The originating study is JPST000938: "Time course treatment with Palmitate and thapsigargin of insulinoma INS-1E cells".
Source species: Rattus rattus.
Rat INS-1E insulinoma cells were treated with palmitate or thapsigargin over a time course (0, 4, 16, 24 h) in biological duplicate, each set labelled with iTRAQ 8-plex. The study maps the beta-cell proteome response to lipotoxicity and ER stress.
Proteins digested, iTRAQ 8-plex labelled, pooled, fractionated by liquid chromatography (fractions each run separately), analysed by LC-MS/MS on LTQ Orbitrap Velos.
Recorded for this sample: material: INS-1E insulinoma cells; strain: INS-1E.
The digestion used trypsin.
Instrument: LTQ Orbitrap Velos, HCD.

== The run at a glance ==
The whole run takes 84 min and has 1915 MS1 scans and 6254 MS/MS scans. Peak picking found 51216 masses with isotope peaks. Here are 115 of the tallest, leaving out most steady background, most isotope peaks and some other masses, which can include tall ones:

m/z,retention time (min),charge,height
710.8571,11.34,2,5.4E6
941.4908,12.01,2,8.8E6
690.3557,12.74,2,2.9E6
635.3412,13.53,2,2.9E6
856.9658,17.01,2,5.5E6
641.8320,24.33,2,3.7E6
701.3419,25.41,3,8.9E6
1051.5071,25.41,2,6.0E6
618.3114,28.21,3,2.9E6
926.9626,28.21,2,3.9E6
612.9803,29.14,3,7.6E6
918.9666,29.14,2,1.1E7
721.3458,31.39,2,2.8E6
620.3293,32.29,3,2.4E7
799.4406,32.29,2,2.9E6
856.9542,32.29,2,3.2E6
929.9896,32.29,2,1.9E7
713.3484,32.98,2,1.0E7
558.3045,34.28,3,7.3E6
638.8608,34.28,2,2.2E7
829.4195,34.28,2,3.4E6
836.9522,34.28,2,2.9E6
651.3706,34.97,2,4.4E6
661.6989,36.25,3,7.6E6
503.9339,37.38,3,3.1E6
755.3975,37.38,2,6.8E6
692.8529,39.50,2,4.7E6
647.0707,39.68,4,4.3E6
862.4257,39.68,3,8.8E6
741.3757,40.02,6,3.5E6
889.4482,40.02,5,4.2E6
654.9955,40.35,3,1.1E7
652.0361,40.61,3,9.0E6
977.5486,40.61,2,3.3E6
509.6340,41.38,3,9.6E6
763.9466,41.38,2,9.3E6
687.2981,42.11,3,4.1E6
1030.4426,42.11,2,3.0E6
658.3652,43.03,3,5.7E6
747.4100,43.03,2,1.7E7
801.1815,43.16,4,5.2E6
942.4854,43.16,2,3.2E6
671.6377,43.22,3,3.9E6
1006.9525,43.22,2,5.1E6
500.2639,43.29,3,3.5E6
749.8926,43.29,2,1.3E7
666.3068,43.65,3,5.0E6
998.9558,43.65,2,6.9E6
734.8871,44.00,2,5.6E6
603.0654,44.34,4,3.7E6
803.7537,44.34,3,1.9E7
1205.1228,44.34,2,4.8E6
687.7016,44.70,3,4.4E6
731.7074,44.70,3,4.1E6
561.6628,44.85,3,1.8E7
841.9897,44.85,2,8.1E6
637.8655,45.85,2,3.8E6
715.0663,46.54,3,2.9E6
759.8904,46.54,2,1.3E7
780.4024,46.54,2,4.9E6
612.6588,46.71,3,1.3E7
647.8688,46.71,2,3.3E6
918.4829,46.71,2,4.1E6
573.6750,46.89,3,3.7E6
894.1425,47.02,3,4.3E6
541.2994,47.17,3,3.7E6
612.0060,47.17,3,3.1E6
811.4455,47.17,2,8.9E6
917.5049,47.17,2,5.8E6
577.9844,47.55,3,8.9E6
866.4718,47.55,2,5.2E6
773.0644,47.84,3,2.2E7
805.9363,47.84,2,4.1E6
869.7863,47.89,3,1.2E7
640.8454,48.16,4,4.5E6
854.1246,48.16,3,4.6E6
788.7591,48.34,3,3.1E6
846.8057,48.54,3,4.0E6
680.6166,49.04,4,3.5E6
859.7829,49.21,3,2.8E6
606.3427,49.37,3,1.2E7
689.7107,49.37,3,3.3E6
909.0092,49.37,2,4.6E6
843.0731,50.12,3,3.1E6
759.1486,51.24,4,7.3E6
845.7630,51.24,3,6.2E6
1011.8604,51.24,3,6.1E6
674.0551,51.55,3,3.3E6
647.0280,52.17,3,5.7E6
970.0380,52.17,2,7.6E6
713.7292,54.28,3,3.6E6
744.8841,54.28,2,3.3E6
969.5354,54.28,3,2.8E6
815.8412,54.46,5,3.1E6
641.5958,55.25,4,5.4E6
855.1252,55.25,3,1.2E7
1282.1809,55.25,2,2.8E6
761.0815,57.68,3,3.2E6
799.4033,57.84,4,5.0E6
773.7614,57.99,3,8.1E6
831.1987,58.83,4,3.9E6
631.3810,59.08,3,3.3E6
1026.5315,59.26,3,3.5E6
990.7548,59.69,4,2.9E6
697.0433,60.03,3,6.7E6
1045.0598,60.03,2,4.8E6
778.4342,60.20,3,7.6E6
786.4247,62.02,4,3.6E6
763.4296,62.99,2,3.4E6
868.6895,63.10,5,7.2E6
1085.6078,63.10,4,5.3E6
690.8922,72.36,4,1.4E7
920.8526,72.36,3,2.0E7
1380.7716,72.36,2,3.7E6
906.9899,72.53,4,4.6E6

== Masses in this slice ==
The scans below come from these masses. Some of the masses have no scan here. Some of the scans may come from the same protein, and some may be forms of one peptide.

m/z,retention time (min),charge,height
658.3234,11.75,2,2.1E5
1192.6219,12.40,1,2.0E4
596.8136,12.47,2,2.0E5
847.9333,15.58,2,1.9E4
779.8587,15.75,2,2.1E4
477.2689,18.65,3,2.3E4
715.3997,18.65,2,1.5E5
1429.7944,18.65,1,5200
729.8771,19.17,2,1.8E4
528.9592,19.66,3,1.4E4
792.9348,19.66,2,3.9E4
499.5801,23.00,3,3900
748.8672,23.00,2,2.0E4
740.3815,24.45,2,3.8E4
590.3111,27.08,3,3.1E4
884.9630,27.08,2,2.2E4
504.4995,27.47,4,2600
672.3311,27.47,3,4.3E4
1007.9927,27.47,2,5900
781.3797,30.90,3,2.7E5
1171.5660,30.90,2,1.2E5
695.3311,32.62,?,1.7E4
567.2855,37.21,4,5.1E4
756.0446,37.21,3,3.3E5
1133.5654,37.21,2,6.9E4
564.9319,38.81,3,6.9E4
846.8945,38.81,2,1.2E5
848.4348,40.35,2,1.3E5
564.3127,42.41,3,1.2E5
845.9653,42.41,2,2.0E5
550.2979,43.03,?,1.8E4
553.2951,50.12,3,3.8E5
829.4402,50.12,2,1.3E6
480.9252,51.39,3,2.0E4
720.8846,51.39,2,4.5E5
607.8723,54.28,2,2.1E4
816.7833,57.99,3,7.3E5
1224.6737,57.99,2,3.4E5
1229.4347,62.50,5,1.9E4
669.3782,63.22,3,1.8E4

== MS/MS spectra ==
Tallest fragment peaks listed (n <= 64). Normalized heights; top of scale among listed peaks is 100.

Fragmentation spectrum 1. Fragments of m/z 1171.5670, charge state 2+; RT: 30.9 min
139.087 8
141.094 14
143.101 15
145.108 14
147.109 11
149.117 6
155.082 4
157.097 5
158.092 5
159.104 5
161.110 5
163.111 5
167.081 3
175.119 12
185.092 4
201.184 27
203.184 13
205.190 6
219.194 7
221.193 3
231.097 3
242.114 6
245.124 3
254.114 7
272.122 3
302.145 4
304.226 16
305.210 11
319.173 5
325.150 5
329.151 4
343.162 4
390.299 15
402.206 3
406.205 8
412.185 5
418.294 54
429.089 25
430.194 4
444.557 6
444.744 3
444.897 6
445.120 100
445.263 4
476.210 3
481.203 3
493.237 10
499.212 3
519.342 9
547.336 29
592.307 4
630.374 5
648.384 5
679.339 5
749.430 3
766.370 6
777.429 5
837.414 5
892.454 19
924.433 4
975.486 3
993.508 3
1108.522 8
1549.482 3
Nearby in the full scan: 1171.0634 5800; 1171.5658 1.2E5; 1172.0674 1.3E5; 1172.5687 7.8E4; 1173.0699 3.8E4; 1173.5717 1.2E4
ID: [iTRAQ8plex]-LETEDTPGSPSSASSVSSGSR (very strong, 99%)
From: Lamin B2 (Lmnb2, D3ZLC1, Rattus norvegicus)
Labelled peaks: [(158.092, "y1-NH3"), (175.119, "y1"), (242.114, "internal-PGS"), (245.124, "y2-NH3"), (254.114, "internal-SPS-H2O"), (272.122, "internal-SPS"), (302.145, "y3-NH3"), (305.210, "cleaved tag"), (319.173, "y3"), (329.151, "internal-GSPS"), (343.162, "internal-TPGS"), (390.299, "a1"), (406.205, "y4"), (418.294, "b1"), (430.194, "internal-PSSAS"), (476.210, "y5-NH3"), (493.237, "y5"), (519.342, "a2"), (547.336, "b2"), (592.307, "y6"), (630.374, "b3-H2O"), (648.384, "b3"), (679.339, "y7"), (749.430, "a4"), (766.370, "y8"), (777.429, "b4"), (837.414, "y9"), (892.454, "b5"), (924.433, "y10"), (975.486, "b6-H2O"), (993.508, "b6"), (1108.522, "y12")]

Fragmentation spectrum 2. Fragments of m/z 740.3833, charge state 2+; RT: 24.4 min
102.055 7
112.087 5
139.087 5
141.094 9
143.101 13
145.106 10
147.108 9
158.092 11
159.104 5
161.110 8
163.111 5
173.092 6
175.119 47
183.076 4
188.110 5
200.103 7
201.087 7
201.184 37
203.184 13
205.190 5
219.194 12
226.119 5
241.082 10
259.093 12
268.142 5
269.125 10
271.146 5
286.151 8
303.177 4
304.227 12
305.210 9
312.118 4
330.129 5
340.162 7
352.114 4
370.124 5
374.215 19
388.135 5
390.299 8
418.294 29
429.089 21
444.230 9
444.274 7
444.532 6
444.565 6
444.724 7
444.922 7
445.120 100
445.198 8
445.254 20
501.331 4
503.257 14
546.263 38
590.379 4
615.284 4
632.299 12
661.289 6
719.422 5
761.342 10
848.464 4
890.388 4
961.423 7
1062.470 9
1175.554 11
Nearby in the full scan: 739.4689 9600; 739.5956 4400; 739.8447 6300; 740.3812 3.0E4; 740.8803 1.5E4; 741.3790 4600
ID: [iTRAQ8plex]-LTAEEEEAQR (very strong, 99%)
From: Sodium/calcium exchanger 2 (Slc8a2, P48768, Rattus norvegicus)
Labelled peaks: [(102.055, "imm. E"), (112.087, "imm. R-NH3"), (158.092, "y1-NH3"), (175.119, "y1"), (286.151, "y2-NH3"), (303.177, "y2"), (305.210, "cleaved tag"), (312.118, "internal-AEE-H2O"), (330.129, "internal-AEE"), (370.124, "internal-EEE-H2O"), (374.215, "y3"), (388.135, "internal-EEE"), (390.299, "a1"), (418.294, "b1"), (501.331, "b2-H2O"), (503.257, "y4"), (590.379, "b3"), (632.299, "y5"), (719.422, "b4"), (761.342, "y6"), (848.464, "b5"), (890.388, "y7"), (961.423, "y8"), (1062.470, "y9")]

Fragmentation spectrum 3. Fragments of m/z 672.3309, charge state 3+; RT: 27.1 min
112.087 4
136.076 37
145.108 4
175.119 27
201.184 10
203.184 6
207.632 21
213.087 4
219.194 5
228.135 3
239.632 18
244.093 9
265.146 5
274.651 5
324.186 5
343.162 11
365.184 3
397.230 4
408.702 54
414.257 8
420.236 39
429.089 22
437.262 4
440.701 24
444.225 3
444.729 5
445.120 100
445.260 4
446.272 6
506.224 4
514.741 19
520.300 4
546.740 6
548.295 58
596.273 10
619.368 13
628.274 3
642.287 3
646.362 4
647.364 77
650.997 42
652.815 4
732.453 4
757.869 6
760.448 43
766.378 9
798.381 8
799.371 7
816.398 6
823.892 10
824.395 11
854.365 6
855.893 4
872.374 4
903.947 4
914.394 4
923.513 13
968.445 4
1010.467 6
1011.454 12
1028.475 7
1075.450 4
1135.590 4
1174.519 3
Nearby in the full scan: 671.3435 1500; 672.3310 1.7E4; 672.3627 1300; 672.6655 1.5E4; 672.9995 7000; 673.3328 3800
ID: [iTRAQ8plex]-DQVIYPDSAEDM[Oxidation]RR (very strong, 99%)
From: ATP-binding cassette sub-family D member 1 (Abcd1, D3ZHR2, Rattus norvegicus)
Labelled peaks: [(112.087, "imm. R-NH3"), (136.076, "imm. Y"), (175.119, "y1"), (207.632, "y3-CH4SO 2+"), (213.087, "internal-PD"), (228.135, "internal-QV"), (239.632, "y3 2+"), (408.702, "y7-CH4SO 2+"), (414.257, "y3-CH4SO"), (420.236, "b1"), (440.701, "y7 2+"), (514.741, "y9-CH4SO 2+"), (520.300, "a2"), (546.740, "y9 2+"), (548.295, "b2"), (596.273, "y10-CH4SO 2+"), (619.368, "a3"), (628.274, "y10 2+"), (647.364, "b3"), (650.997, "p-CH4SO 3+"), (732.453, "a4"), (760.448, "b4"), (766.378, "y13-CH4SO 2+"), (798.381, "y13 2+"), (816.398, "y7-CH4SO"), (923.513, "b5"), (1028.475, "y9-CH4SO"), (1075.450, "y9-NH3"), (1135.590, "b7")]

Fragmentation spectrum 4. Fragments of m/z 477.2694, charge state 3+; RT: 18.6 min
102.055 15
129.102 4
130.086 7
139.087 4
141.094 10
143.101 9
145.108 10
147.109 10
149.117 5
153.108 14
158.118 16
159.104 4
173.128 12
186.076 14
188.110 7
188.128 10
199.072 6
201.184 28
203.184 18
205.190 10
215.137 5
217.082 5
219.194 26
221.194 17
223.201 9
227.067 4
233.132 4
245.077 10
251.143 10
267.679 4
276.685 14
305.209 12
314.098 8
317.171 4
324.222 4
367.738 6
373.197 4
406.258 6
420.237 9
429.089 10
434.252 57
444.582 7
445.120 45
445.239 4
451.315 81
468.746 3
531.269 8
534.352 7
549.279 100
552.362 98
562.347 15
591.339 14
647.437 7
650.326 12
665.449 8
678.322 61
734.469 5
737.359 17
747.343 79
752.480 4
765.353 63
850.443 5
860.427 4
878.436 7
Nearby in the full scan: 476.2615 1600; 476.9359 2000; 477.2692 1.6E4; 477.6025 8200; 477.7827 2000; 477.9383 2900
ID: [iTRAQ8plex]-EDESLTK[iTRAQ8plex] (very strong, 99%)
From: RUN and FYVE domain containing 3 (Rufy3, A0A8I6ARF6, Rattus norvegicus)
Labelled peaks: [(102.055, "imm. E"), (199.072, "internal-ES-H2O"), (215.137, "internal-LT"), (217.082, "internal-ES"), (227.067, "internal-DE-H2O"), (245.077, "internal-DE"), (267.679, "y2-H2O 2+"), (276.685, "y2 2+"), (305.209, "cleaved tag"), (324.222, "y3-H2O 2+"), (367.738, "y4-H2O 2+"), (406.258, "a1"), (434.252, "b1"), (451.315, "y1"), (531.269, "b2-H2O"), (534.352, "y2-H2O"), (549.279, "b2"), (552.362, "y2"), (647.437, "y3-H2O"), (650.326, "a3"), (665.449, "y3"), (678.322, "b3"), (734.469, "y4-H2O"), (737.359, "a4"), (747.343, "b4-H2O"), (752.480, "y4"), (765.353, "b4"), (850.443, "a5"), (860.427, "b5-H2O"), (878.436, "b5")]

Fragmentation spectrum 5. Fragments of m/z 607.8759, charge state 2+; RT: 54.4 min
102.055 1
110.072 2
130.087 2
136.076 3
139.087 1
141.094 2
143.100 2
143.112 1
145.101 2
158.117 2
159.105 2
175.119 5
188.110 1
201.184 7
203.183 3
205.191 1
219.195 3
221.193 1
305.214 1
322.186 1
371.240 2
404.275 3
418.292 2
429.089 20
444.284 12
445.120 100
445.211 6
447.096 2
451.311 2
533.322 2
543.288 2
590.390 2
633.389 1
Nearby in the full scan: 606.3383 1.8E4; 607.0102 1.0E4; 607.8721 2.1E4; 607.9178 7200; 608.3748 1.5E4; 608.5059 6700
ID: not identified

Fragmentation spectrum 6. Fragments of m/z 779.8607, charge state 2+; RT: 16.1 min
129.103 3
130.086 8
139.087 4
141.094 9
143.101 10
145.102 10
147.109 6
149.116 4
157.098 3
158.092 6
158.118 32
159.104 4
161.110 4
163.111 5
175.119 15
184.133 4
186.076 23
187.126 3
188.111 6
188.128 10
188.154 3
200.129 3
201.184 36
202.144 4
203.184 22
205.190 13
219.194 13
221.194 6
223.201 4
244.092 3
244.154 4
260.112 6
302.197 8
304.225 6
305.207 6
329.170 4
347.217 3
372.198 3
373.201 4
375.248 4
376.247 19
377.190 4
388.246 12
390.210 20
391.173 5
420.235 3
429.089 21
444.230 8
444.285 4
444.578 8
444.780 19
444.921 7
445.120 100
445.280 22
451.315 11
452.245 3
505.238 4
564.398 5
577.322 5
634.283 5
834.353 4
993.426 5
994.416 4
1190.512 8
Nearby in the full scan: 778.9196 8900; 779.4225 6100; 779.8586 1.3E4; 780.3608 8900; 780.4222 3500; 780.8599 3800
ID: [iTRAQ8plex]-M[Oxidation]LC[Carbamidomethyl]AEEDQSR (strong, 90%)
From: Growth factor receptor-bound protein 14 (Grb14, O88900, Rattus norvegicus)
Labelled peaks: [(158.092, "y1-NH3"), (175.119, "y1"), (305.207, "cleaved tag"), (372.198, "y3-H2O"), (390.210, "y3"), (452.245, "b1"), (505.238, "y4"), (634.283, "y5"), (834.353, "y7"), (994.416, "y8")]

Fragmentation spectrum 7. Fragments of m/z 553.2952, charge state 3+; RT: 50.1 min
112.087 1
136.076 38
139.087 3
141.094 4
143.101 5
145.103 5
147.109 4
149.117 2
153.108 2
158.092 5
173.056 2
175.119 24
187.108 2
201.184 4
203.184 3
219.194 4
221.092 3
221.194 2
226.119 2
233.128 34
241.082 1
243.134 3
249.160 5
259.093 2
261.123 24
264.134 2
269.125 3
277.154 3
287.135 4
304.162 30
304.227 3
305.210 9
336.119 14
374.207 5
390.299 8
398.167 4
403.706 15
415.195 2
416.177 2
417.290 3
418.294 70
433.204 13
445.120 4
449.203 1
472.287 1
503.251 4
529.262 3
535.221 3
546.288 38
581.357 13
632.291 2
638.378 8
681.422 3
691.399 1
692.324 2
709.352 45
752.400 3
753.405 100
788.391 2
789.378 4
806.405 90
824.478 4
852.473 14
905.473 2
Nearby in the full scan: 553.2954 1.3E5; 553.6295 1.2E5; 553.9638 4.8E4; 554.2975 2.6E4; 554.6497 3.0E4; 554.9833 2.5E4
ID: [iTRAQ8plex]-LYGDVPYIEER (very strong, 99%)
From: CTP synthase 2 (Ctps2, Q5U2N0, Rattus norvegicus)
Labelled peaks: [(112.087, "imm. R-NH3"), (136.076, "imm. Y"), (158.092, "y1-NH3"), (173.056, "internal-GD"), (175.119, "y1"), (221.092, "internal-YG"), (233.128, "internal-PY-CO"), (241.082, "internal-EE-H2O"), (243.134, "internal-IE"), (249.160, "internal-YI-CO"), (259.093, "internal-EE"), (261.123, "internal-PY"), (277.154, "internal-YI"), (287.135, "y2-NH3"), (304.162, "y2"), (305.210, "cleaved tag"), (336.119, "internal-YGD"), (374.207, "internal-PYI"), (390.299, "a1"), (403.706, "y6 2+"), (415.195, "y3-H2O"), (416.177, "y3-NH3"), (418.294, "b1"), (433.204, "y3"), (503.251, "internal-PYIE"), (529.262, "y4-NH3"), (546.288, "y4"), (581.357, "b2"), (632.291, "internal-PYIEE"), (638.378, "b3"), (692.324, "y5-NH3"), (709.352, "y5"), (753.405, "b4"), (788.391, "y6-H2O"), (789.378, "y6-NH3"), (806.405, "y6"), (824.478, "a5"), (852.473, "b5"), (905.473, "y7")]

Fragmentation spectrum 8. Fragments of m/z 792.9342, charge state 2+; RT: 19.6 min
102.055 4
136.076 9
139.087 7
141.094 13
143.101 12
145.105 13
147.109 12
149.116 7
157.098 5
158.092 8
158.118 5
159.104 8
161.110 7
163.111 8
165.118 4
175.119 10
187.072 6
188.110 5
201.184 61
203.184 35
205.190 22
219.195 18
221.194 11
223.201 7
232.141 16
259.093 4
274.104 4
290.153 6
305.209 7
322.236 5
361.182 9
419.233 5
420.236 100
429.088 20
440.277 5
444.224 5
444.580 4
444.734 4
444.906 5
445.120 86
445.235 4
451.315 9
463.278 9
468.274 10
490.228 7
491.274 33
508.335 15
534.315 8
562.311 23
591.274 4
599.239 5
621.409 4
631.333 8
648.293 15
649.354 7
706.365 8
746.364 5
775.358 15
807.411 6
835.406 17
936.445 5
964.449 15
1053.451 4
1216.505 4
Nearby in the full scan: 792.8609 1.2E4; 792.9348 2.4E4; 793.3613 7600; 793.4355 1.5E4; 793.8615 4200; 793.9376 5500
ID: [iTRAQ8plex]-DAASGEEIGK[iTRAQ8plex] (very strong, 99%)
From: Thimet oligopeptidase (Thop1, P24155, Rattus norvegicus)
Labelled peaks: [(102.055, "imm. E"), (274.104, "internal-SGE"), (305.209, "cleaved tag"), (420.236, "b1"), (451.315, "y1"), (463.278, "a2"), (491.274, "b2"), (508.335, "y2"), (534.315, "a3"), (562.311, "b3"), (631.333, "b4-H2O"), (706.365, "b5"), (807.411, "a6"), (835.406, "b6"), (936.445, "a7"), (964.449, "b7")]

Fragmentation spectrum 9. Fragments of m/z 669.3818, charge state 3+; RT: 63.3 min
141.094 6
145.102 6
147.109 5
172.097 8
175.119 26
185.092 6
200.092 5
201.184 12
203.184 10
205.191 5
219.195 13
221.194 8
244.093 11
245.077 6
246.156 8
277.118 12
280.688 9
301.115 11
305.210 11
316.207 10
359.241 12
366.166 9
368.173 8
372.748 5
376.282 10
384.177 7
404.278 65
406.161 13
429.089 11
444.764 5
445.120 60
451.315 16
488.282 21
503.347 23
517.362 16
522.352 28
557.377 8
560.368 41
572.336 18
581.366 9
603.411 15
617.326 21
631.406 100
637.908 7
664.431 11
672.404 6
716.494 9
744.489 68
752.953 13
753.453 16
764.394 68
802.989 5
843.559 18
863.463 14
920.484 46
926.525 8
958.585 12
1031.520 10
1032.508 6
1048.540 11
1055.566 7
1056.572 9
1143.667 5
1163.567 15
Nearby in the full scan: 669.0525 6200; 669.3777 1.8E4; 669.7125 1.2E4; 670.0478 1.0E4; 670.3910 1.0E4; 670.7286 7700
ID: [iTRAQ8plex]-VVGALVDQGVFEELAR (strong, 90%)
From: TBC1 domain family member 9 (Tbc1d9, D3ZXE3, Rattus norvegicus)
Labelled peaks: [(175.119, "y1"), (244.093, "internal-DQ"), (246.156, "y2"), (277.118, "internal-FE"), (301.115, "internal-DQG"), (305.210, "cleaved tag"), (359.241, "y3"), (376.282, "a1"), (404.278, "b1"), (406.161, "internal-FEE"), (488.282, "y4"), (503.347, "b2"), (560.368, "b3"), (603.411, "a4"), (617.326, "y5"), (631.406, "b4"), (716.494, "a5"), (744.489, "b5"), (764.394, "y6"), (843.559, "b6"), (863.463, "y7"), (920.484, "y8"), (958.585, "b7"), (1031.520, "y9-NH3"), (1032.508, "y9-NH3 isotope"), (1048.540, "y9"), (1143.667, "b9"), (1163.567, "y10")]

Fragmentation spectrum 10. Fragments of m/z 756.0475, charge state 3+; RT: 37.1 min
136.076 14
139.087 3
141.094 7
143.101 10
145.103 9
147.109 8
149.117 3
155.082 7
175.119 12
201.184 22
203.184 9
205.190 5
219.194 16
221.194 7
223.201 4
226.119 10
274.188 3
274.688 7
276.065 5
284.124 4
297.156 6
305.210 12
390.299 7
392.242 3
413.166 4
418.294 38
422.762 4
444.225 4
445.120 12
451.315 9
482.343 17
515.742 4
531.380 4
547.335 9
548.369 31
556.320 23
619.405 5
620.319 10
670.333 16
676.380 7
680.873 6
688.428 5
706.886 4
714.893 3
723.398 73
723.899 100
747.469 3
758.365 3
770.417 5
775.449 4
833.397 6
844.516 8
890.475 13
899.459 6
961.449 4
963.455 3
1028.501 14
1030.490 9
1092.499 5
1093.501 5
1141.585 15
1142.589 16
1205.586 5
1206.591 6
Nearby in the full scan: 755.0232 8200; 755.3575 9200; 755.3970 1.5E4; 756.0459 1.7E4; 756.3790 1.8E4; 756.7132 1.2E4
ID: [iTRAQ8plex]-SYDYQSVC[Carbamidomethyl]DPGAAPK[iTRAQ8plex] (very strong, 99%)
From: Calcium voltage-gated channel auxiliary subunit alpha2delta 1 (Cacna2d1, A0A0G2K8L7, Rattus norvegicus)
Labelled peaks: [(136.076, "imm. Y"), (274.688, "y2 2+"), (305.210, "cleaved tag"), (392.242, "b1"), (422.762, "y6 2+"), (451.315, "y1"), (548.369, "y2"), (619.405, "y3"), (670.333, "b3"), (747.469, "y5"), (833.397, "b4"), (844.516, "y6"), (961.449, "b5")]
Likely co-fragmented peptide: [iTRAQ8plex]-IEEVDAQM[Oxidation]VR [z=2] - y1 175.119, y2 274.188, b2 547.335, y5 620.319, b3 676.380, b4 775.449, b5 890.475, y8 963.455, y9 1092.499

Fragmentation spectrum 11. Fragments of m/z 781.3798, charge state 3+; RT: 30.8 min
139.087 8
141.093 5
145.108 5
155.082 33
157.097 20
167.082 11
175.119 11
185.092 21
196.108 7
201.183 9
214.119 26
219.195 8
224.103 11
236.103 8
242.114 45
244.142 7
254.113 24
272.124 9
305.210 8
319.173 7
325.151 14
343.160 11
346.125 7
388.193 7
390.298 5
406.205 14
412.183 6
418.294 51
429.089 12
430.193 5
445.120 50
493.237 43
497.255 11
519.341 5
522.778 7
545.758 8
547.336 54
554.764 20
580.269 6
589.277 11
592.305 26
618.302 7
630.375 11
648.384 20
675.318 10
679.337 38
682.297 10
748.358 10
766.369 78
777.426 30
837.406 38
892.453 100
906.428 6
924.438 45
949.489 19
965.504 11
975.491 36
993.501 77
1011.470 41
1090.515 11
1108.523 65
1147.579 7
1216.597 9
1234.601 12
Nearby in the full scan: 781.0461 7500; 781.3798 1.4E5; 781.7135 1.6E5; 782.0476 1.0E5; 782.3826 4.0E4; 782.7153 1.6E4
Same neutral mass as scan 1, at another charge and at about the same time. The peaks in common include that scan's y4, y5, y6, y7, y8, y9, y10 and y12.
ID: [iTRAQ8plex]-LETEDTPGSPSSASSVSSGSR (very strong, 99%)
From: Lamin B2 (Lmnb2, D3ZLC1, Rattus norvegicus)
Labelled peaks: [(155.082, "internal-PG"), (157.097, "internal-SP-CO"), (167.082, "internal-SP-H2O"), (175.119, "y1"), (185.092, "internal-SP"), (224.103, "internal-PGS-H2O"), (242.114, "internal-PGS"), (244.142, "y2-H2O"), (254.113, "internal-SPS-H2O"), (272.124, "internal-SPS"), (305.210, "cleaved tag"), (319.173, "y3"), (343.160, "internal-TPGS"), (346.125, "internal-TED"), (388.193, "y4-H2O"), (390.298, "a1"), (406.205, "y4"), (418.294, "b1"), (430.193, "internal-PSSAS"), (493.237, "y5"), (519.341, "a2"), (545.758, "y12-H2O 2+"), (547.336, "b2"), (554.764, "y12 2+"), (589.277, "y13-H2O 2+"), (592.305, "y6"), (630.375, "b3-H2O"), (648.384, "b3"), (675.318, "y15 2+"), (679.337, "y7"), (748.358, "y8-H2O"), (766.369, "y8"), (777.426, "b4"), (837.406, "y9"), (892.453, "b5"), (906.428, "y10-H2O"), (924.438, "y10"), (965.504, "a6"), (975.491, "b6-H2O"), (993.501, "b6"), (1011.470, "y11"), (1108.523, "y12"), (1147.579, "b8"), (1216.597, "b9-H2O"), (1234.601, "b9")]

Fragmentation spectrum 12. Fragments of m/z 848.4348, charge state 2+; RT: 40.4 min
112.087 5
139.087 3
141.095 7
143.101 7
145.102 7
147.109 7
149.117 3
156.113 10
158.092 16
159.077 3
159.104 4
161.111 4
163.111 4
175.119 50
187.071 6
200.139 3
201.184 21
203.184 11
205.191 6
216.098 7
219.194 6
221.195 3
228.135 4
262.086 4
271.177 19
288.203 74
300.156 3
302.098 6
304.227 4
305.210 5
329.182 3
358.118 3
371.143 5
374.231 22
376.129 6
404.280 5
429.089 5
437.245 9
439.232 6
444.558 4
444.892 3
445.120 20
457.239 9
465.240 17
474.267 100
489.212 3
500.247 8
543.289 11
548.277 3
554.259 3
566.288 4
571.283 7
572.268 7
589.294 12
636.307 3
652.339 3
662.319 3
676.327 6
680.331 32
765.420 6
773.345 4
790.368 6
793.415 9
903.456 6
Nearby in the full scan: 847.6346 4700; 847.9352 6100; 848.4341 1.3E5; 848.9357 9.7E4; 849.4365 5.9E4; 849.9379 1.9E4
ID: [iTRAQ8plex]-C[Carbamidomethyl]TNILNSN[Deamidated]GELR (very strong, 99%)
From: Plasma membrane calcium-transporting ATPase 3 (Atp2b3, Q64568, Rattus norvegicus)
Labelled peaks: [(112.087, "imm. R-NH3"), (158.092, "y1-NH3"), (159.077, "internal-GE-CO"), (175.119, "y1"), (187.071, "internal-GE"), (200.139, "internal-NI-CO"), (216.098, "internal-TN"), (228.135, "internal-NI"), (271.177, "y2-NH3"), (288.203, "y2"), (300.156, "internal-GEL"), (302.098, "internal-N[Deamidated]GE"), (305.210, "cleaved tag"), (329.182, "internal-TNI"), (437.245, "a1"), (457.239, "y4-NH3"), (465.240, "b1"), (474.267, "y4"), (548.277, "b2-H2O"), (566.288, "b2"), (571.283, "y5-H2O"), (572.268, "y5-NH3"), (589.294, "y5"), (652.339, "a3"), (662.319, "b3-H2O"), (676.327, "y6"), (680.331, "b3"), (765.420, "a4"), (773.345, "y7-NH3"), (790.368, "y7"), (793.415, "b4"), (903.456, "y8")]

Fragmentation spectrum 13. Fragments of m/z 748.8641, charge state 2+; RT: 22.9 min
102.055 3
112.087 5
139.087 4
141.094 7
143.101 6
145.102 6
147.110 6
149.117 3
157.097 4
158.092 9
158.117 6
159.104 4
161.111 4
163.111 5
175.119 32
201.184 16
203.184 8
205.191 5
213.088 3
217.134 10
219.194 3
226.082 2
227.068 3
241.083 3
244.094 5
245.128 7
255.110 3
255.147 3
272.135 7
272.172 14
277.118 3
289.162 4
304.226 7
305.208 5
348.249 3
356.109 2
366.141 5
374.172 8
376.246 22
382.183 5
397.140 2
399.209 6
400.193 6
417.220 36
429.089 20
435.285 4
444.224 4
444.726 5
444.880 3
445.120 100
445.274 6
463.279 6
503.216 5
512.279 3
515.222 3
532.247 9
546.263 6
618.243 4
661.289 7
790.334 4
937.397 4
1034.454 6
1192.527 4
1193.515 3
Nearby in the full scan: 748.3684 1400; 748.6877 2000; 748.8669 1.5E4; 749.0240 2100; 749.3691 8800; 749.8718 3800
ID: [iTRAQ8plex]-ASPFEEDQNR (very strong, 99%)
From: Pumilio RNA-binding family member 2 (Pum2, A0A0G2K8F9, Rattus norvegicus)
Labelled peaks: [(102.055, "imm. E"), (112.087, "imm. R-NH3"), (158.092, "y1-NH3"), (175.119, "y1"), (272.135, "y2-NH3"), (289.162, "y2"), (305.208, "cleaved tag"), (374.172, "internal-PFE"), (376.246, "b1"), (399.209, "y3-H2O"), (400.193, "y3-NH3"), (417.220, "y3"), (435.285, "a2"), (445.274, "b2-H2O"), (463.279, "b2"), (503.216, "internal-PFEE"), (515.222, "y4-NH3"), (532.247, "y4"), (618.243, "internal-PFEED"), (661.289, "y5"), (790.334, "y6"), (937.397, "y7"), (1034.454, "y8")]

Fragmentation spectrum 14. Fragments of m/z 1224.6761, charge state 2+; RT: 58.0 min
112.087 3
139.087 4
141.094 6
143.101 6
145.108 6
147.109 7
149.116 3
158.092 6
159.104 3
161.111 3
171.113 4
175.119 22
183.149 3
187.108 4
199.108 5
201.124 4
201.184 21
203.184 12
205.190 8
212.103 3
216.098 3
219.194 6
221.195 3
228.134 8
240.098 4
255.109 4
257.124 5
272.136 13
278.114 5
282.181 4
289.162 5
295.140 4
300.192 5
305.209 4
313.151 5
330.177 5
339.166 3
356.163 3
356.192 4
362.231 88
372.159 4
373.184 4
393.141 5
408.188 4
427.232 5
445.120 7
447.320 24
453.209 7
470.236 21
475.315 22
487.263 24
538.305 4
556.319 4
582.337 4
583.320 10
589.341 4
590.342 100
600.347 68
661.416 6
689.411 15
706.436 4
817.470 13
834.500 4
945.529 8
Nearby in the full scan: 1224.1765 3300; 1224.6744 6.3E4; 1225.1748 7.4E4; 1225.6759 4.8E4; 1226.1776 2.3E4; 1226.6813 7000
ID: [iTRAQ8plex]-GIDVQQVSLVINYDLPTNR (very strong, 99%)
From: Eukaryotic initiation factor 4A-II (Eif4a2, Q5RKI1, Rattus norvegicus)
Labelled peaks: [(112.087, "imm. R-NH3"), (158.092, "y1-NH3"), (171.113, "internal-PT-CO"), (175.119, "y1"), (187.108, "internal-VS"), (199.108, "internal-PT"), (201.124, "internal-SL"), (216.098, "internal-TN"), (228.134, "internal-VQ"), (257.124, "internal-QQ"), (272.136, "y2-NH3"), (278.114, "internal-NY"), (282.181, "internal-VSL-H2O"), (289.162, "y2"), (295.140, "internal-PTN-H2O"), (300.192, "internal-VSL"), (305.209, "cleaved tag"), (313.151, "internal-PTN"), (356.192, "internal-VQQ"), (362.231, "b1"), (373.184, "y3-NH3"), (393.141, "internal-NYD"), (447.320, "a2"), (470.236, "y4-NH3"), (475.315, "b2"), (487.263, "y4"), (582.337, "y5-H2O"), (583.320, "y5-NH3"), (590.342, "b3"), (600.347, "y5"), (661.416, "a4"), (689.411, "b4"), (817.470, "b5"), (945.529, "b6")]

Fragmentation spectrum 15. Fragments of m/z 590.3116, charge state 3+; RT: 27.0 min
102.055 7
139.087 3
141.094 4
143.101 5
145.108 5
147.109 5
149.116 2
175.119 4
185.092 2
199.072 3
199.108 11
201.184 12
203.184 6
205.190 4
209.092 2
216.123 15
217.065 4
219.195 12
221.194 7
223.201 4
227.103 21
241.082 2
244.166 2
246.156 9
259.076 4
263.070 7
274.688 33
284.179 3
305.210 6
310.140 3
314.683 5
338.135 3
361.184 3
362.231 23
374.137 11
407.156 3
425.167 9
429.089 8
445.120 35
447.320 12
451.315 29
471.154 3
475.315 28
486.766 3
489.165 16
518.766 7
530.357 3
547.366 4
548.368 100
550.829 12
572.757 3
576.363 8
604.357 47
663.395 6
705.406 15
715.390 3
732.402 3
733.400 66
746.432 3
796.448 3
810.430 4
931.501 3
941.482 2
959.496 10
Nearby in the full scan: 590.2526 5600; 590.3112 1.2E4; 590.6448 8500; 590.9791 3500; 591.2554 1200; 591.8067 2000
ID: [iTRAQ8plex]-GLEEPEM[Oxidation]DPK[iTRAQ8plex] (very strong, 99%)
From: Heterogeneous nuclear ribonucleoprotein U-like protein 2 (Hnrnpul2, A6HZV0, Rattus norvegicus)
Labelled peaks: [(102.055, "imm. E"), (199.108, "internal-EP-CO"), (209.092, "internal-EP-H2O"), (227.103, "internal-EP"), (263.070, "internal-M[Oxidation]D"), (274.688, "y2 2+"), (305.210, "cleaved tag"), (362.231, "b1"), (374.137, "internal-PEM[Oxidation]"), (447.320, "a2"), (451.315, "y1"), (475.315, "b2"), (486.766, "y6-CH4SO 2+"), (489.165, "internal-PEM[Oxidation]D"), (518.766, "y6 2+"), (530.357, "y2-H2O"), (548.368, "y2"), (576.363, "a3"), (604.357, "b3"), (663.395, "y3"), (705.406, "a4"), (715.390, "b4-H2O"), (733.400, "b4"), (746.432, "y4-CH4SO"), (810.430, "y4"), (931.501, "a6"), (941.482, "b6-H2O"), (959.496, "b6")]

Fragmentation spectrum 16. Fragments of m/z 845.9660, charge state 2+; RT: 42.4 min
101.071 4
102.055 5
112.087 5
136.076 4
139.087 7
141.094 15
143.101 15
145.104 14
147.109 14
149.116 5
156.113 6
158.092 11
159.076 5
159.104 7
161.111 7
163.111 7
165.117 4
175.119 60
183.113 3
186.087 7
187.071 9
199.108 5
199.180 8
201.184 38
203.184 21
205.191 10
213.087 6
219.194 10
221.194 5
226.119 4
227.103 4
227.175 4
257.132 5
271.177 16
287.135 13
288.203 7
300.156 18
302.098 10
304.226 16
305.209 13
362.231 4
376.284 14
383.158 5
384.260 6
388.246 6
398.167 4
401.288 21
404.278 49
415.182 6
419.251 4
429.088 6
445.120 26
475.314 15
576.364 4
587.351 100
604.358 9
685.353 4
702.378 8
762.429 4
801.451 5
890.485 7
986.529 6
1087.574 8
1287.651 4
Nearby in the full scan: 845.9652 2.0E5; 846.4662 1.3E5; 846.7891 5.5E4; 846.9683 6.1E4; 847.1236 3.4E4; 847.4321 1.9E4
ID: [iTRAQ8plex]-VAETGQVDGELIR (very strong, 99%)
From: Microtubule crosslinking factor 1 (Mtcl1, A0A8I6AVZ7, Rattus norvegicus)
Labelled peaks: [(101.071, "imm. Q"), (102.055, "imm. E"), (112.087, "imm. R-NH3"), (158.092, "y1-NH3"), (159.076, "internal-TG"), (175.119, "y1"), (186.087, "internal-GQ"), (187.071, "internal-GE"), (199.180, "internal-LI-CO"), (227.175, "internal-LI"), (271.177, "y2-NH3"), (287.135, "internal-TGQ"), (288.203, "y2"), (300.156, "internal-GEL"), (302.098, "internal-DGE"), (305.209, "cleaved tag"), (376.284, "a1"), (384.260, "y3-NH3"), (401.288, "y3"), (404.278, "b1"), (415.182, "internal-DGEL"), (475.314, "b2"), (576.364, "a3"), (587.351, "y5"), (604.358, "b3"), (685.353, "y6-NH3"), (702.378, "y6"), (762.429, "b5"), (801.451, "y7"), (890.485, "b6"), (986.529, "y9"), (1087.574, "y10"), (1287.651, "y12")]

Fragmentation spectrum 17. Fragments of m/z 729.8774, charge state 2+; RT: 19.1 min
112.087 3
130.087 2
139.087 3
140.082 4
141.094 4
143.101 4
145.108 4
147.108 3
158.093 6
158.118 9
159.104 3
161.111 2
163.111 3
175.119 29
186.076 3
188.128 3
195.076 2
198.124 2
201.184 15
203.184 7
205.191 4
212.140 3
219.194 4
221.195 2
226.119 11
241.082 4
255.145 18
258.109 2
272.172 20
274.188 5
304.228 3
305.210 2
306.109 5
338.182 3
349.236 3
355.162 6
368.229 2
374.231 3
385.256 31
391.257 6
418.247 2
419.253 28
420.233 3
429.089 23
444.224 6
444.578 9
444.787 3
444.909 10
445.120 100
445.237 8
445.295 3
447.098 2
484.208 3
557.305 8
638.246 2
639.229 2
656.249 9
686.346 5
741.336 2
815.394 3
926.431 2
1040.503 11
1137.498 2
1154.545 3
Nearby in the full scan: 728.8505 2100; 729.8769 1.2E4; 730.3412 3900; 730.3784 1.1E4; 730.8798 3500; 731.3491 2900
ID: [iTRAQ8plex]-NPQEEGDIPR (very strong, 99%)
From: Protein phosphatase 1, regulatory subunit 3F (Ppp1r3f, A0A8I6AHW4, Rattus norvegicus)
Labelled peaks: [(112.087, "imm. R-NH3"), (158.093, "y1-NH3"), (175.119, "y1"), (255.145, "y2-NH3"), (272.172, "y2"), (305.210, "cleaved tag"), (355.162, "internal-PQE"), (368.229, "y3-NH3"), (385.256, "y3"), (391.257, "a1"), (419.253, "b1"), (484.208, "internal-PQEE"), (557.305, "y5"), (656.249, "internal-PQEEGD"), (686.346, "y6"), (815.394, "y7"), (1040.503, "y9")]

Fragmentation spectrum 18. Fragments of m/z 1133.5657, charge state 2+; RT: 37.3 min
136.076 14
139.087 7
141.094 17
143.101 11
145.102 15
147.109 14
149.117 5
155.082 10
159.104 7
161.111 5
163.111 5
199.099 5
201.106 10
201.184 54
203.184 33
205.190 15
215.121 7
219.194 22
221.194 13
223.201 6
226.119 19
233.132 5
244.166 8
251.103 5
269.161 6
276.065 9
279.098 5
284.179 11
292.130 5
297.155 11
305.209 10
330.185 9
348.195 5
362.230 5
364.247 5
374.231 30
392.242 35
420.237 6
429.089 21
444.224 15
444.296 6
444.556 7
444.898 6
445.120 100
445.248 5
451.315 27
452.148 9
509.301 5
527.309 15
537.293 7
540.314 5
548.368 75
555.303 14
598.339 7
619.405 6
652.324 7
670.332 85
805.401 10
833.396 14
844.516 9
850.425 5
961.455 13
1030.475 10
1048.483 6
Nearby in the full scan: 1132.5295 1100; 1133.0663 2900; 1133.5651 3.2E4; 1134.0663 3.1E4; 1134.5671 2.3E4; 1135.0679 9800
Same neutral mass as scan 10, at another charge and at about the same time. Shared peaks include that scan's b1, b3, b4, b5, y1, y2, y3 and y6.
ID: [iTRAQ8plex]-SYDYQSVC[Carbamidomethyl]DPGAAPK[iTRAQ8plex] (very strong, 99%)
From: Calcium voltage-gated channel auxiliary subunit alpha2delta 1 (Cacna2d1, A0A0G2K8L7, Rattus norvegicus)
Labelled peaks: [(136.076, "imm. Y"), (226.119, "internal-PGA"), (297.155, "internal-PGAA"), (305.209, "cleaved tag"), (364.247, "a1"), (392.242, "b1"), (451.315, "y1"), (527.309, "a2"), (537.293, "b2-H2O"), (548.368, "y2"), (555.303, "b2"), (619.405, "y3"), (652.324, "b3-H2O"), (670.332, "b3"), (805.401, "a4"), (833.396, "b4"), (844.516, "y6"), (961.455, "b5"), (1030.475, "b6-H2O"), (1048.483, "b6")]

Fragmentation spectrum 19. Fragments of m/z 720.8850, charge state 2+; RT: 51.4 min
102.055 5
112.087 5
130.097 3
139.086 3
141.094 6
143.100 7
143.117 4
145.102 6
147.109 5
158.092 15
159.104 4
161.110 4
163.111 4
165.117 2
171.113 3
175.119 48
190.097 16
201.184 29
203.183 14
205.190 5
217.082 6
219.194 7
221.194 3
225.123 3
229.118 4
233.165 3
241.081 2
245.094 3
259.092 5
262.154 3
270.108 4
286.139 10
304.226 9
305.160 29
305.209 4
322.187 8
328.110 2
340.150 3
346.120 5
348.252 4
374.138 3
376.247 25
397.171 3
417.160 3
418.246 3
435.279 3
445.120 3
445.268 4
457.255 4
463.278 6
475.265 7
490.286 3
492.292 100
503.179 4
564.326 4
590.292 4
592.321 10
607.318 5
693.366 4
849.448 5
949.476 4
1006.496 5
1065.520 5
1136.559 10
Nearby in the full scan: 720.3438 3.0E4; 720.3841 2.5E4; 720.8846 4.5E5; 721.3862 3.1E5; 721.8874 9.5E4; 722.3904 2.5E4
ID: [iTRAQ8plex]-ASEELDGLFR (very strong, 99%)
From: Myocyte-specific enhancer factor 2D (Mef2d, O89038, Rattus norvegicus)
Labelled peaks: [(102.055, "imm. E"), (112.087, "imm. R-NH3"), (143.117, "internal-GL-CO"), (158.092, "y1-NH3"), (171.113, "internal-GL"), (175.119, "y1"), (217.082, "internal-SE"), (229.118, "internal-LD"), (241.081, "internal-EE-H2O"), (259.092, "internal-EE"), (286.139, "internal-LDG"), (305.160, "y2-NH3"), (305.209, "cleaved tag"), (322.187, "y2"), (328.110, "internal-SEE-H2O"), (346.120, "internal-SEE"), (348.252, "a1"), (376.247, "b1"), (418.246, "y3-NH3"), (445.268, "b2-H2O"), (463.278, "b2"), (475.265, "y4-NH3"), (492.292, "y4"), (564.326, "a3"), (590.292, "y5-NH3"), (592.321, "b3"), (607.318, "y5"), (849.448, "y7"), (949.476, "b6"), (1006.496, "b7"), (1065.520, "y9")]

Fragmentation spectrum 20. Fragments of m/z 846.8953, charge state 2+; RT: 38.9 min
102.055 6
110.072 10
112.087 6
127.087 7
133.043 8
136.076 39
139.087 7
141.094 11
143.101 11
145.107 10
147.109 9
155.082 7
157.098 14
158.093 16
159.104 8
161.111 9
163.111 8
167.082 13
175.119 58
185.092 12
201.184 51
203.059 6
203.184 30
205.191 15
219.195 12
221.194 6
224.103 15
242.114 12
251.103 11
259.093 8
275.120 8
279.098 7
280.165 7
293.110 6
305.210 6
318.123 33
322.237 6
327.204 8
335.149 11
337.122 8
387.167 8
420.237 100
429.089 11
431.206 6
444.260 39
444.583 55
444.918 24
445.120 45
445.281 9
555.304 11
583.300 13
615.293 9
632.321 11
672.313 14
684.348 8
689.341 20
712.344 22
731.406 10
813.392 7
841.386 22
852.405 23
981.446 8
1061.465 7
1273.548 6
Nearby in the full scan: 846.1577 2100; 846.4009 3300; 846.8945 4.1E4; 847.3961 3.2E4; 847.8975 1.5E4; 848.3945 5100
ID: [iTRAQ8plex]-DYEEYGPSIC[Carbamidomethyl]R (very strong, 99%)
From: Actin related protein 3B (Actr3b, A0ABK0LJX9, Rattus norvegicus)
Labelled peaks: [(102.055, "imm. E"), (112.087, "imm. R-NH3"), (127.087, "internal-GP-CO"), (133.043, "imm. C(cam)"), (136.076, "imm. Y"), (155.082, "internal-GP"), (157.098, "internal-PS-CO"), (158.093, "y1-NH3"), (167.082, "internal-PS-H2O"), (175.119, "y1"), (185.092, "internal-PS"), (224.103, "internal-GPS-H2O"), (242.114, "internal-GPS"), (259.093, "internal-EE"), (293.110, "internal-YE"), (305.210, "cleaved tag"), (318.123, "y2-NH3"), (335.149, "y2"), (420.237, "b1"), (431.206, "y3-NH3"), (555.304, "a2"), (583.300, "b2"), (615.293, "y5-NH3"), (632.321, "y5"), (672.313, "y6-NH3"), (684.348, "a3"), (689.341, "y6"), (712.344, "b3"), (813.392, "a4"), (841.386, "b4"), (852.405, "y7"), (981.446, "y8"), (1061.465, "b6"), (1273.548, "y10")]

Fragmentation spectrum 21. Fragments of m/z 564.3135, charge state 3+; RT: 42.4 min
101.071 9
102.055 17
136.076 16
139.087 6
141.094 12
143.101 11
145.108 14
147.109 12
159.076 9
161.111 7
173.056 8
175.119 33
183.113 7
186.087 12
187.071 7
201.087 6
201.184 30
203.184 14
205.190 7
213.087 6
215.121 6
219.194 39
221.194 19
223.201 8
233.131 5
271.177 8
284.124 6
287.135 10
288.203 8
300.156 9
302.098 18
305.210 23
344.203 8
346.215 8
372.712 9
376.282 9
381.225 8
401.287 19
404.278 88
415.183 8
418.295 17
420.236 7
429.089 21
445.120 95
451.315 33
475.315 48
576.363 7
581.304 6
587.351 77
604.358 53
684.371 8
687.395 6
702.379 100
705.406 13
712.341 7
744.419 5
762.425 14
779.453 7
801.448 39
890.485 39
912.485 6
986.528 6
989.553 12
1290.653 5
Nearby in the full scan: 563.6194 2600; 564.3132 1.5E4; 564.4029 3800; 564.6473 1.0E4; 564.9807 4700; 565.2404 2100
Same neutral mass as scan 16, in a different charge state and at about the same time. Recurring here: scan 16's b6, y1, y2, y3, y5, y6, y7 and y9.
ID: [iTRAQ8plex]-VAETGQVDGELIR (very strong, 99%)
From: Microtubule crosslinking factor 1 (Mtcl1, A0A8I6AVZ7, Rattus norvegicus)
Labelled peaks: [(101.071, "imm. Q"), (102.055, "imm. E"), (159.076, "internal-TG"), (173.056, "internal-DG"), (175.119, "y1"), (186.087, "internal-GQ"), (187.071, "internal-GE"), (201.087, "internal-AE"), (271.177, "y2-NH3"), (287.135, "internal-TGQ"), (288.203, "y2"), (300.156, "internal-GEL"), (302.098, "internal-DGE"), (305.210, "cleaved tag"), (376.282, "a1"), (401.287, "y3"), (404.278, "b1"), (415.183, "internal-DGEL"), (475.315, "b2"), (576.363, "a3"), (587.351, "y5"), (604.358, "b3"), (684.371, "y6-H2O"), (687.395, "b4-H2O"), (702.379, "y6"), (705.406, "b4"), (744.419, "b5-H2O"), (762.425, "b5"), (801.448, "y7"), (890.485, "b6"), (912.485, "y8-NH3"), (986.528, "y9"), (989.553, "b7"), (1290.653, "b10")]

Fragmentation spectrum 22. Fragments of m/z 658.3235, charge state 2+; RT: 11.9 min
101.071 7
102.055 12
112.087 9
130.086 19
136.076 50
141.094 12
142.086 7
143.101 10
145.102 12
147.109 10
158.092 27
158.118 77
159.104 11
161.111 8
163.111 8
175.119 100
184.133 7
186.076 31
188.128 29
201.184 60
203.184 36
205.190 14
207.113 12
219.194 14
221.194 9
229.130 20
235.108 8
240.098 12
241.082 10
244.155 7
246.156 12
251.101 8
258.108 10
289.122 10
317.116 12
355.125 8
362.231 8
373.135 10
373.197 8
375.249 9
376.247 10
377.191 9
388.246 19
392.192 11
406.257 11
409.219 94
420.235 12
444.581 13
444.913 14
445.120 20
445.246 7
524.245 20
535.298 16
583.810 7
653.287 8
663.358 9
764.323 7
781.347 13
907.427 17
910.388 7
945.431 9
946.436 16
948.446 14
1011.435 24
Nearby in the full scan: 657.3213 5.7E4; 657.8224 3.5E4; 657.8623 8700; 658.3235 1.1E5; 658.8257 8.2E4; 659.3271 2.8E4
ID: [iTRAQ8plex]-TEQEDYAR (very strong, 99%)
From: Threonine--tRNA ligase, mitochondrial (Tars2, Q68FW7, Rattus norvegicus)
Labelled peaks: [(101.071, "imm. Q"), (102.055, "imm. E"), (112.087, "imm. R-NH3"), (136.076, "imm. Y"), (158.092, "y1-NH3"), (175.119, "y1"), (229.130, "y2-NH3"), (246.156, "y2"), (355.125, "internal-QED-H2O"), (373.135, "internal-QED"), (392.192, "y3-NH3"), (406.257, "b1"), (409.219, "y3"), (524.245, "y4"), (535.298, "b2"), (653.287, "y5"), (663.358, "b3"), (764.323, "y6-NH3"), (781.347, "y6"), (907.427, "b5"), (910.388, "y7")]

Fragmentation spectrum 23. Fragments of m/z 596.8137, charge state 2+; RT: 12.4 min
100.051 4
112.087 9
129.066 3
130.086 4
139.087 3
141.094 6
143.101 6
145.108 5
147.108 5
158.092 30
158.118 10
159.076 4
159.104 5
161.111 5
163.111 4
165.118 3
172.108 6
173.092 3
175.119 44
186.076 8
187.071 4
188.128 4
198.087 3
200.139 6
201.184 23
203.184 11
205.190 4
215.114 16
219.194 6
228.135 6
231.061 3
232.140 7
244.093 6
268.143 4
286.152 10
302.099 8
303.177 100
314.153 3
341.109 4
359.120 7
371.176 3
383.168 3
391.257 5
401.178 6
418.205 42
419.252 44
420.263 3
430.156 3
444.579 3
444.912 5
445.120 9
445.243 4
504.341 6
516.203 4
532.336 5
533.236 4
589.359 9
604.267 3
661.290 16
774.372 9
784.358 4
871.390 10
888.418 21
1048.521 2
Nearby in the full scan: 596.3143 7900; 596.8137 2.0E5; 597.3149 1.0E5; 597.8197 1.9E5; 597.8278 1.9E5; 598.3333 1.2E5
ID: [iTRAQ8plex]-NLGADDAGR (very strong, 99%)
From: Lethal(2) giant larvae protein homolog 1 (Llgl1, G3V6I1, Rattus norvegicus)
Labelled peaks: [(112.087, "imm. R-NH3"), (129.066, "internal-GA"), (158.092, "y1-NH3"), (159.076, "internal-AD-CO"), (175.119, "y1"), (187.071, "internal-AD"), (215.114, "y2-NH3"), (231.061, "internal-DD"), (232.140, "y2"), (244.093, "internal-GAD"), (286.152, "y3-NH3"), (302.099, "internal-ADD"), (303.177, "y3"), (359.120, "internal-GADD"), (391.257, "a1"), (401.178, "y4-NH3"), (418.205, "y4"), (419.252, "b1"), (420.263, "b1 isotope"), (504.341, "a2"), (516.203, "y5-NH3"), (532.336, "b2"), (533.236, "y5"), (589.359, "b3"), (604.267, "y6"), (661.290, "y7"), (774.372, "y8")]

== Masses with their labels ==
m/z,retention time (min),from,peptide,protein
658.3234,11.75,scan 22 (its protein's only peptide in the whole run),[iTRAQ8plex]-TEQEDYAR,Tars2 (rests on one peptide)
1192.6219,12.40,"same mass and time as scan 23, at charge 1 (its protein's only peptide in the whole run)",[iTRAQ8plex]-NLGADDAGR,Llgl1 (rests on one peptide)
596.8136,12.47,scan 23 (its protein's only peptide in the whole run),[iTRAQ8plex]-NLGADDAGR,Llgl1 (rests on one peptide)
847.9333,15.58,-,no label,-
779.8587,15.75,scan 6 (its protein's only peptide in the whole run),[iTRAQ8plex]-M[Oxidation]LC[Carbamidomethyl]AEEDQSR,Grb14 (rests on one peptide)
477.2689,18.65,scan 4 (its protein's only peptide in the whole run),[iTRAQ8plex]-EDESLTK[iTRAQ8plex],Rufy3 (rests on one peptide)
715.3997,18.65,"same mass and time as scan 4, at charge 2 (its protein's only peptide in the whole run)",[iTRAQ8plex]-EDESLTK[iTRAQ8plex],Rufy3 (rests on one peptide)
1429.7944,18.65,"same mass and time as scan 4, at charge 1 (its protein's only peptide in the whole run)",[iTRAQ8plex]-EDESLTK[iTRAQ8plex],Rufy3 (rests on one peptide)
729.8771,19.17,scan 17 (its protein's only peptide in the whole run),[iTRAQ8plex]-NPQEEGDIPR,Ppp1r3f (rests on one peptide)
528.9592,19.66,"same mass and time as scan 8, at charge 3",[iTRAQ8plex]-DAASGEEIGK[iTRAQ8plex],Thop1
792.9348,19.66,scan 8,[iTRAQ8plex]-DAASGEEIGK[iTRAQ8plex],Thop1
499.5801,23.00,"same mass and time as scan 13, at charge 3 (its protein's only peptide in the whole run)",[iTRAQ8plex]-ASPFEEDQNR,Pum2 (rests on one peptide)
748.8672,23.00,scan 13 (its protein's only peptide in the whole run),[iTRAQ8plex]-ASPFEEDQNR,Pum2 (rests on one peptide)
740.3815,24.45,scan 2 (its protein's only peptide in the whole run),[iTRAQ8plex]-LTAEEEEAQR,Slc8a2 (rests on one peptide)
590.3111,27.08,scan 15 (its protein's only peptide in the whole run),[iTRAQ8plex]-GLEEPEM[Oxidation]DPK[iTRAQ8plex],Hnrnpul2 (rests on one peptide)
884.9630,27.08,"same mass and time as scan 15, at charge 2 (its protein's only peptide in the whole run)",[iTRAQ8plex]-GLEEPEM[Oxidation]DPK[iTRAQ8plex],Hnrnpul2 (rests on one peptide)
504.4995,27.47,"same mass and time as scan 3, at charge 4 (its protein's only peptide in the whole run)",[iTRAQ8plex]-DQVIYPDSAEDM[Oxidation]RR,Abcd1 (rests on one peptide)
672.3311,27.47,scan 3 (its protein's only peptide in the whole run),[iTRAQ8plex]-DQVIYPDSAEDM[Oxidation]RR,Abcd1 (rests on one peptide)
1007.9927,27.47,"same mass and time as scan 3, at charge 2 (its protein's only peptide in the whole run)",[iTRAQ8plex]-DQVIYPDSAEDM[Oxidation]RR,Abcd1 (rests on one peptide)
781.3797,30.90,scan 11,[iTRAQ8plex]-LETEDTPGSPSSASSVSSGSR,Lmnb2
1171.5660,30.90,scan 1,[iTRAQ8plex]-LETEDTPGSPSSASSVSSGSR,Lmnb2
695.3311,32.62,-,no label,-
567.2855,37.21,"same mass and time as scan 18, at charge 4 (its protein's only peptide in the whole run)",[iTRAQ8plex]-SYDYQSVC[Carbamidomethyl]DPGAAPK[iTRAQ8plex],Cacna2d1 (rests on one peptide)
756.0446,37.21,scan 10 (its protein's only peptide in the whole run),[iTRAQ8plex]-SYDYQSVC[Carbamidomethyl]DPGAAPK[iTRAQ8plex],Cacna2d1 (rests on one peptide)
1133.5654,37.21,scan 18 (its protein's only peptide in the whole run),[iTRAQ8plex]-SYDYQSVC[Carbamidomethyl]DPGAAPK[iTRAQ8plex],Cacna2d1 (rests on one peptide)
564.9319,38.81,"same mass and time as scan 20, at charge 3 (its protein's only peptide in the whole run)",[iTRAQ8plex]-DYEEYGPSIC[Carbamidomethyl]R,Actr3b (rests on one peptide)
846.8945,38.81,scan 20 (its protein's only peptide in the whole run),[iTRAQ8plex]-DYEEYGPSIC[Carbamidomethyl]R,Actr3b (rests on one peptide)
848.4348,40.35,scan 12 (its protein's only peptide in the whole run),[iTRAQ8plex]-C[Carbamidomethyl]TNILNSN[Deamidated]GELR,Atp2b3 (rests on one peptide)
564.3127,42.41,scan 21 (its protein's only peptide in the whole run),[iTRAQ8plex]-VAETGQVDGELIR,Mtcl1 (rests on one peptide)
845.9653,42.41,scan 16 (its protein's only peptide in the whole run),[iTRAQ8plex]-VAETGQVDGELIR,Mtcl1 (rests on one peptide)
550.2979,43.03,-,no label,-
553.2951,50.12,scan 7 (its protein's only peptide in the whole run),[iTRAQ8plex]-LYGDVPYIEER,Ctps2 (rests on one peptide)
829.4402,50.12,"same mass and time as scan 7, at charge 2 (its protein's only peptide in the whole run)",[iTRAQ8plex]-LYGDVPYIEER,Ctps2 (rests on one peptide)
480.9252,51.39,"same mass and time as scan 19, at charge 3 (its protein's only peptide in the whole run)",[iTRAQ8plex]-ASEELDGLFR,Mef2d (rests on one peptide)
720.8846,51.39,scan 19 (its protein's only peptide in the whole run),[iTRAQ8plex]-ASEELDGLFR,Mef2d (rests on one peptide)
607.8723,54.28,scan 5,no label,-
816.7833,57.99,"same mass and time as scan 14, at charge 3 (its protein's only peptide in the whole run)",[iTRAQ8plex]-GIDVQQVSLVINYDLPTNR,Eif4a2 (rests on one peptide)
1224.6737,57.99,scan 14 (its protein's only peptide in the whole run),[iTRAQ8plex]-GIDVQQVSLVINYDLPTNR,Eif4a2 (rests on one peptide)
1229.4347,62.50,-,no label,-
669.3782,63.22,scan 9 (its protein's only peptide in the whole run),[iTRAQ8plex]-VVGALVDQGVFEELAR,Tbc1d9 (rests on one peptide)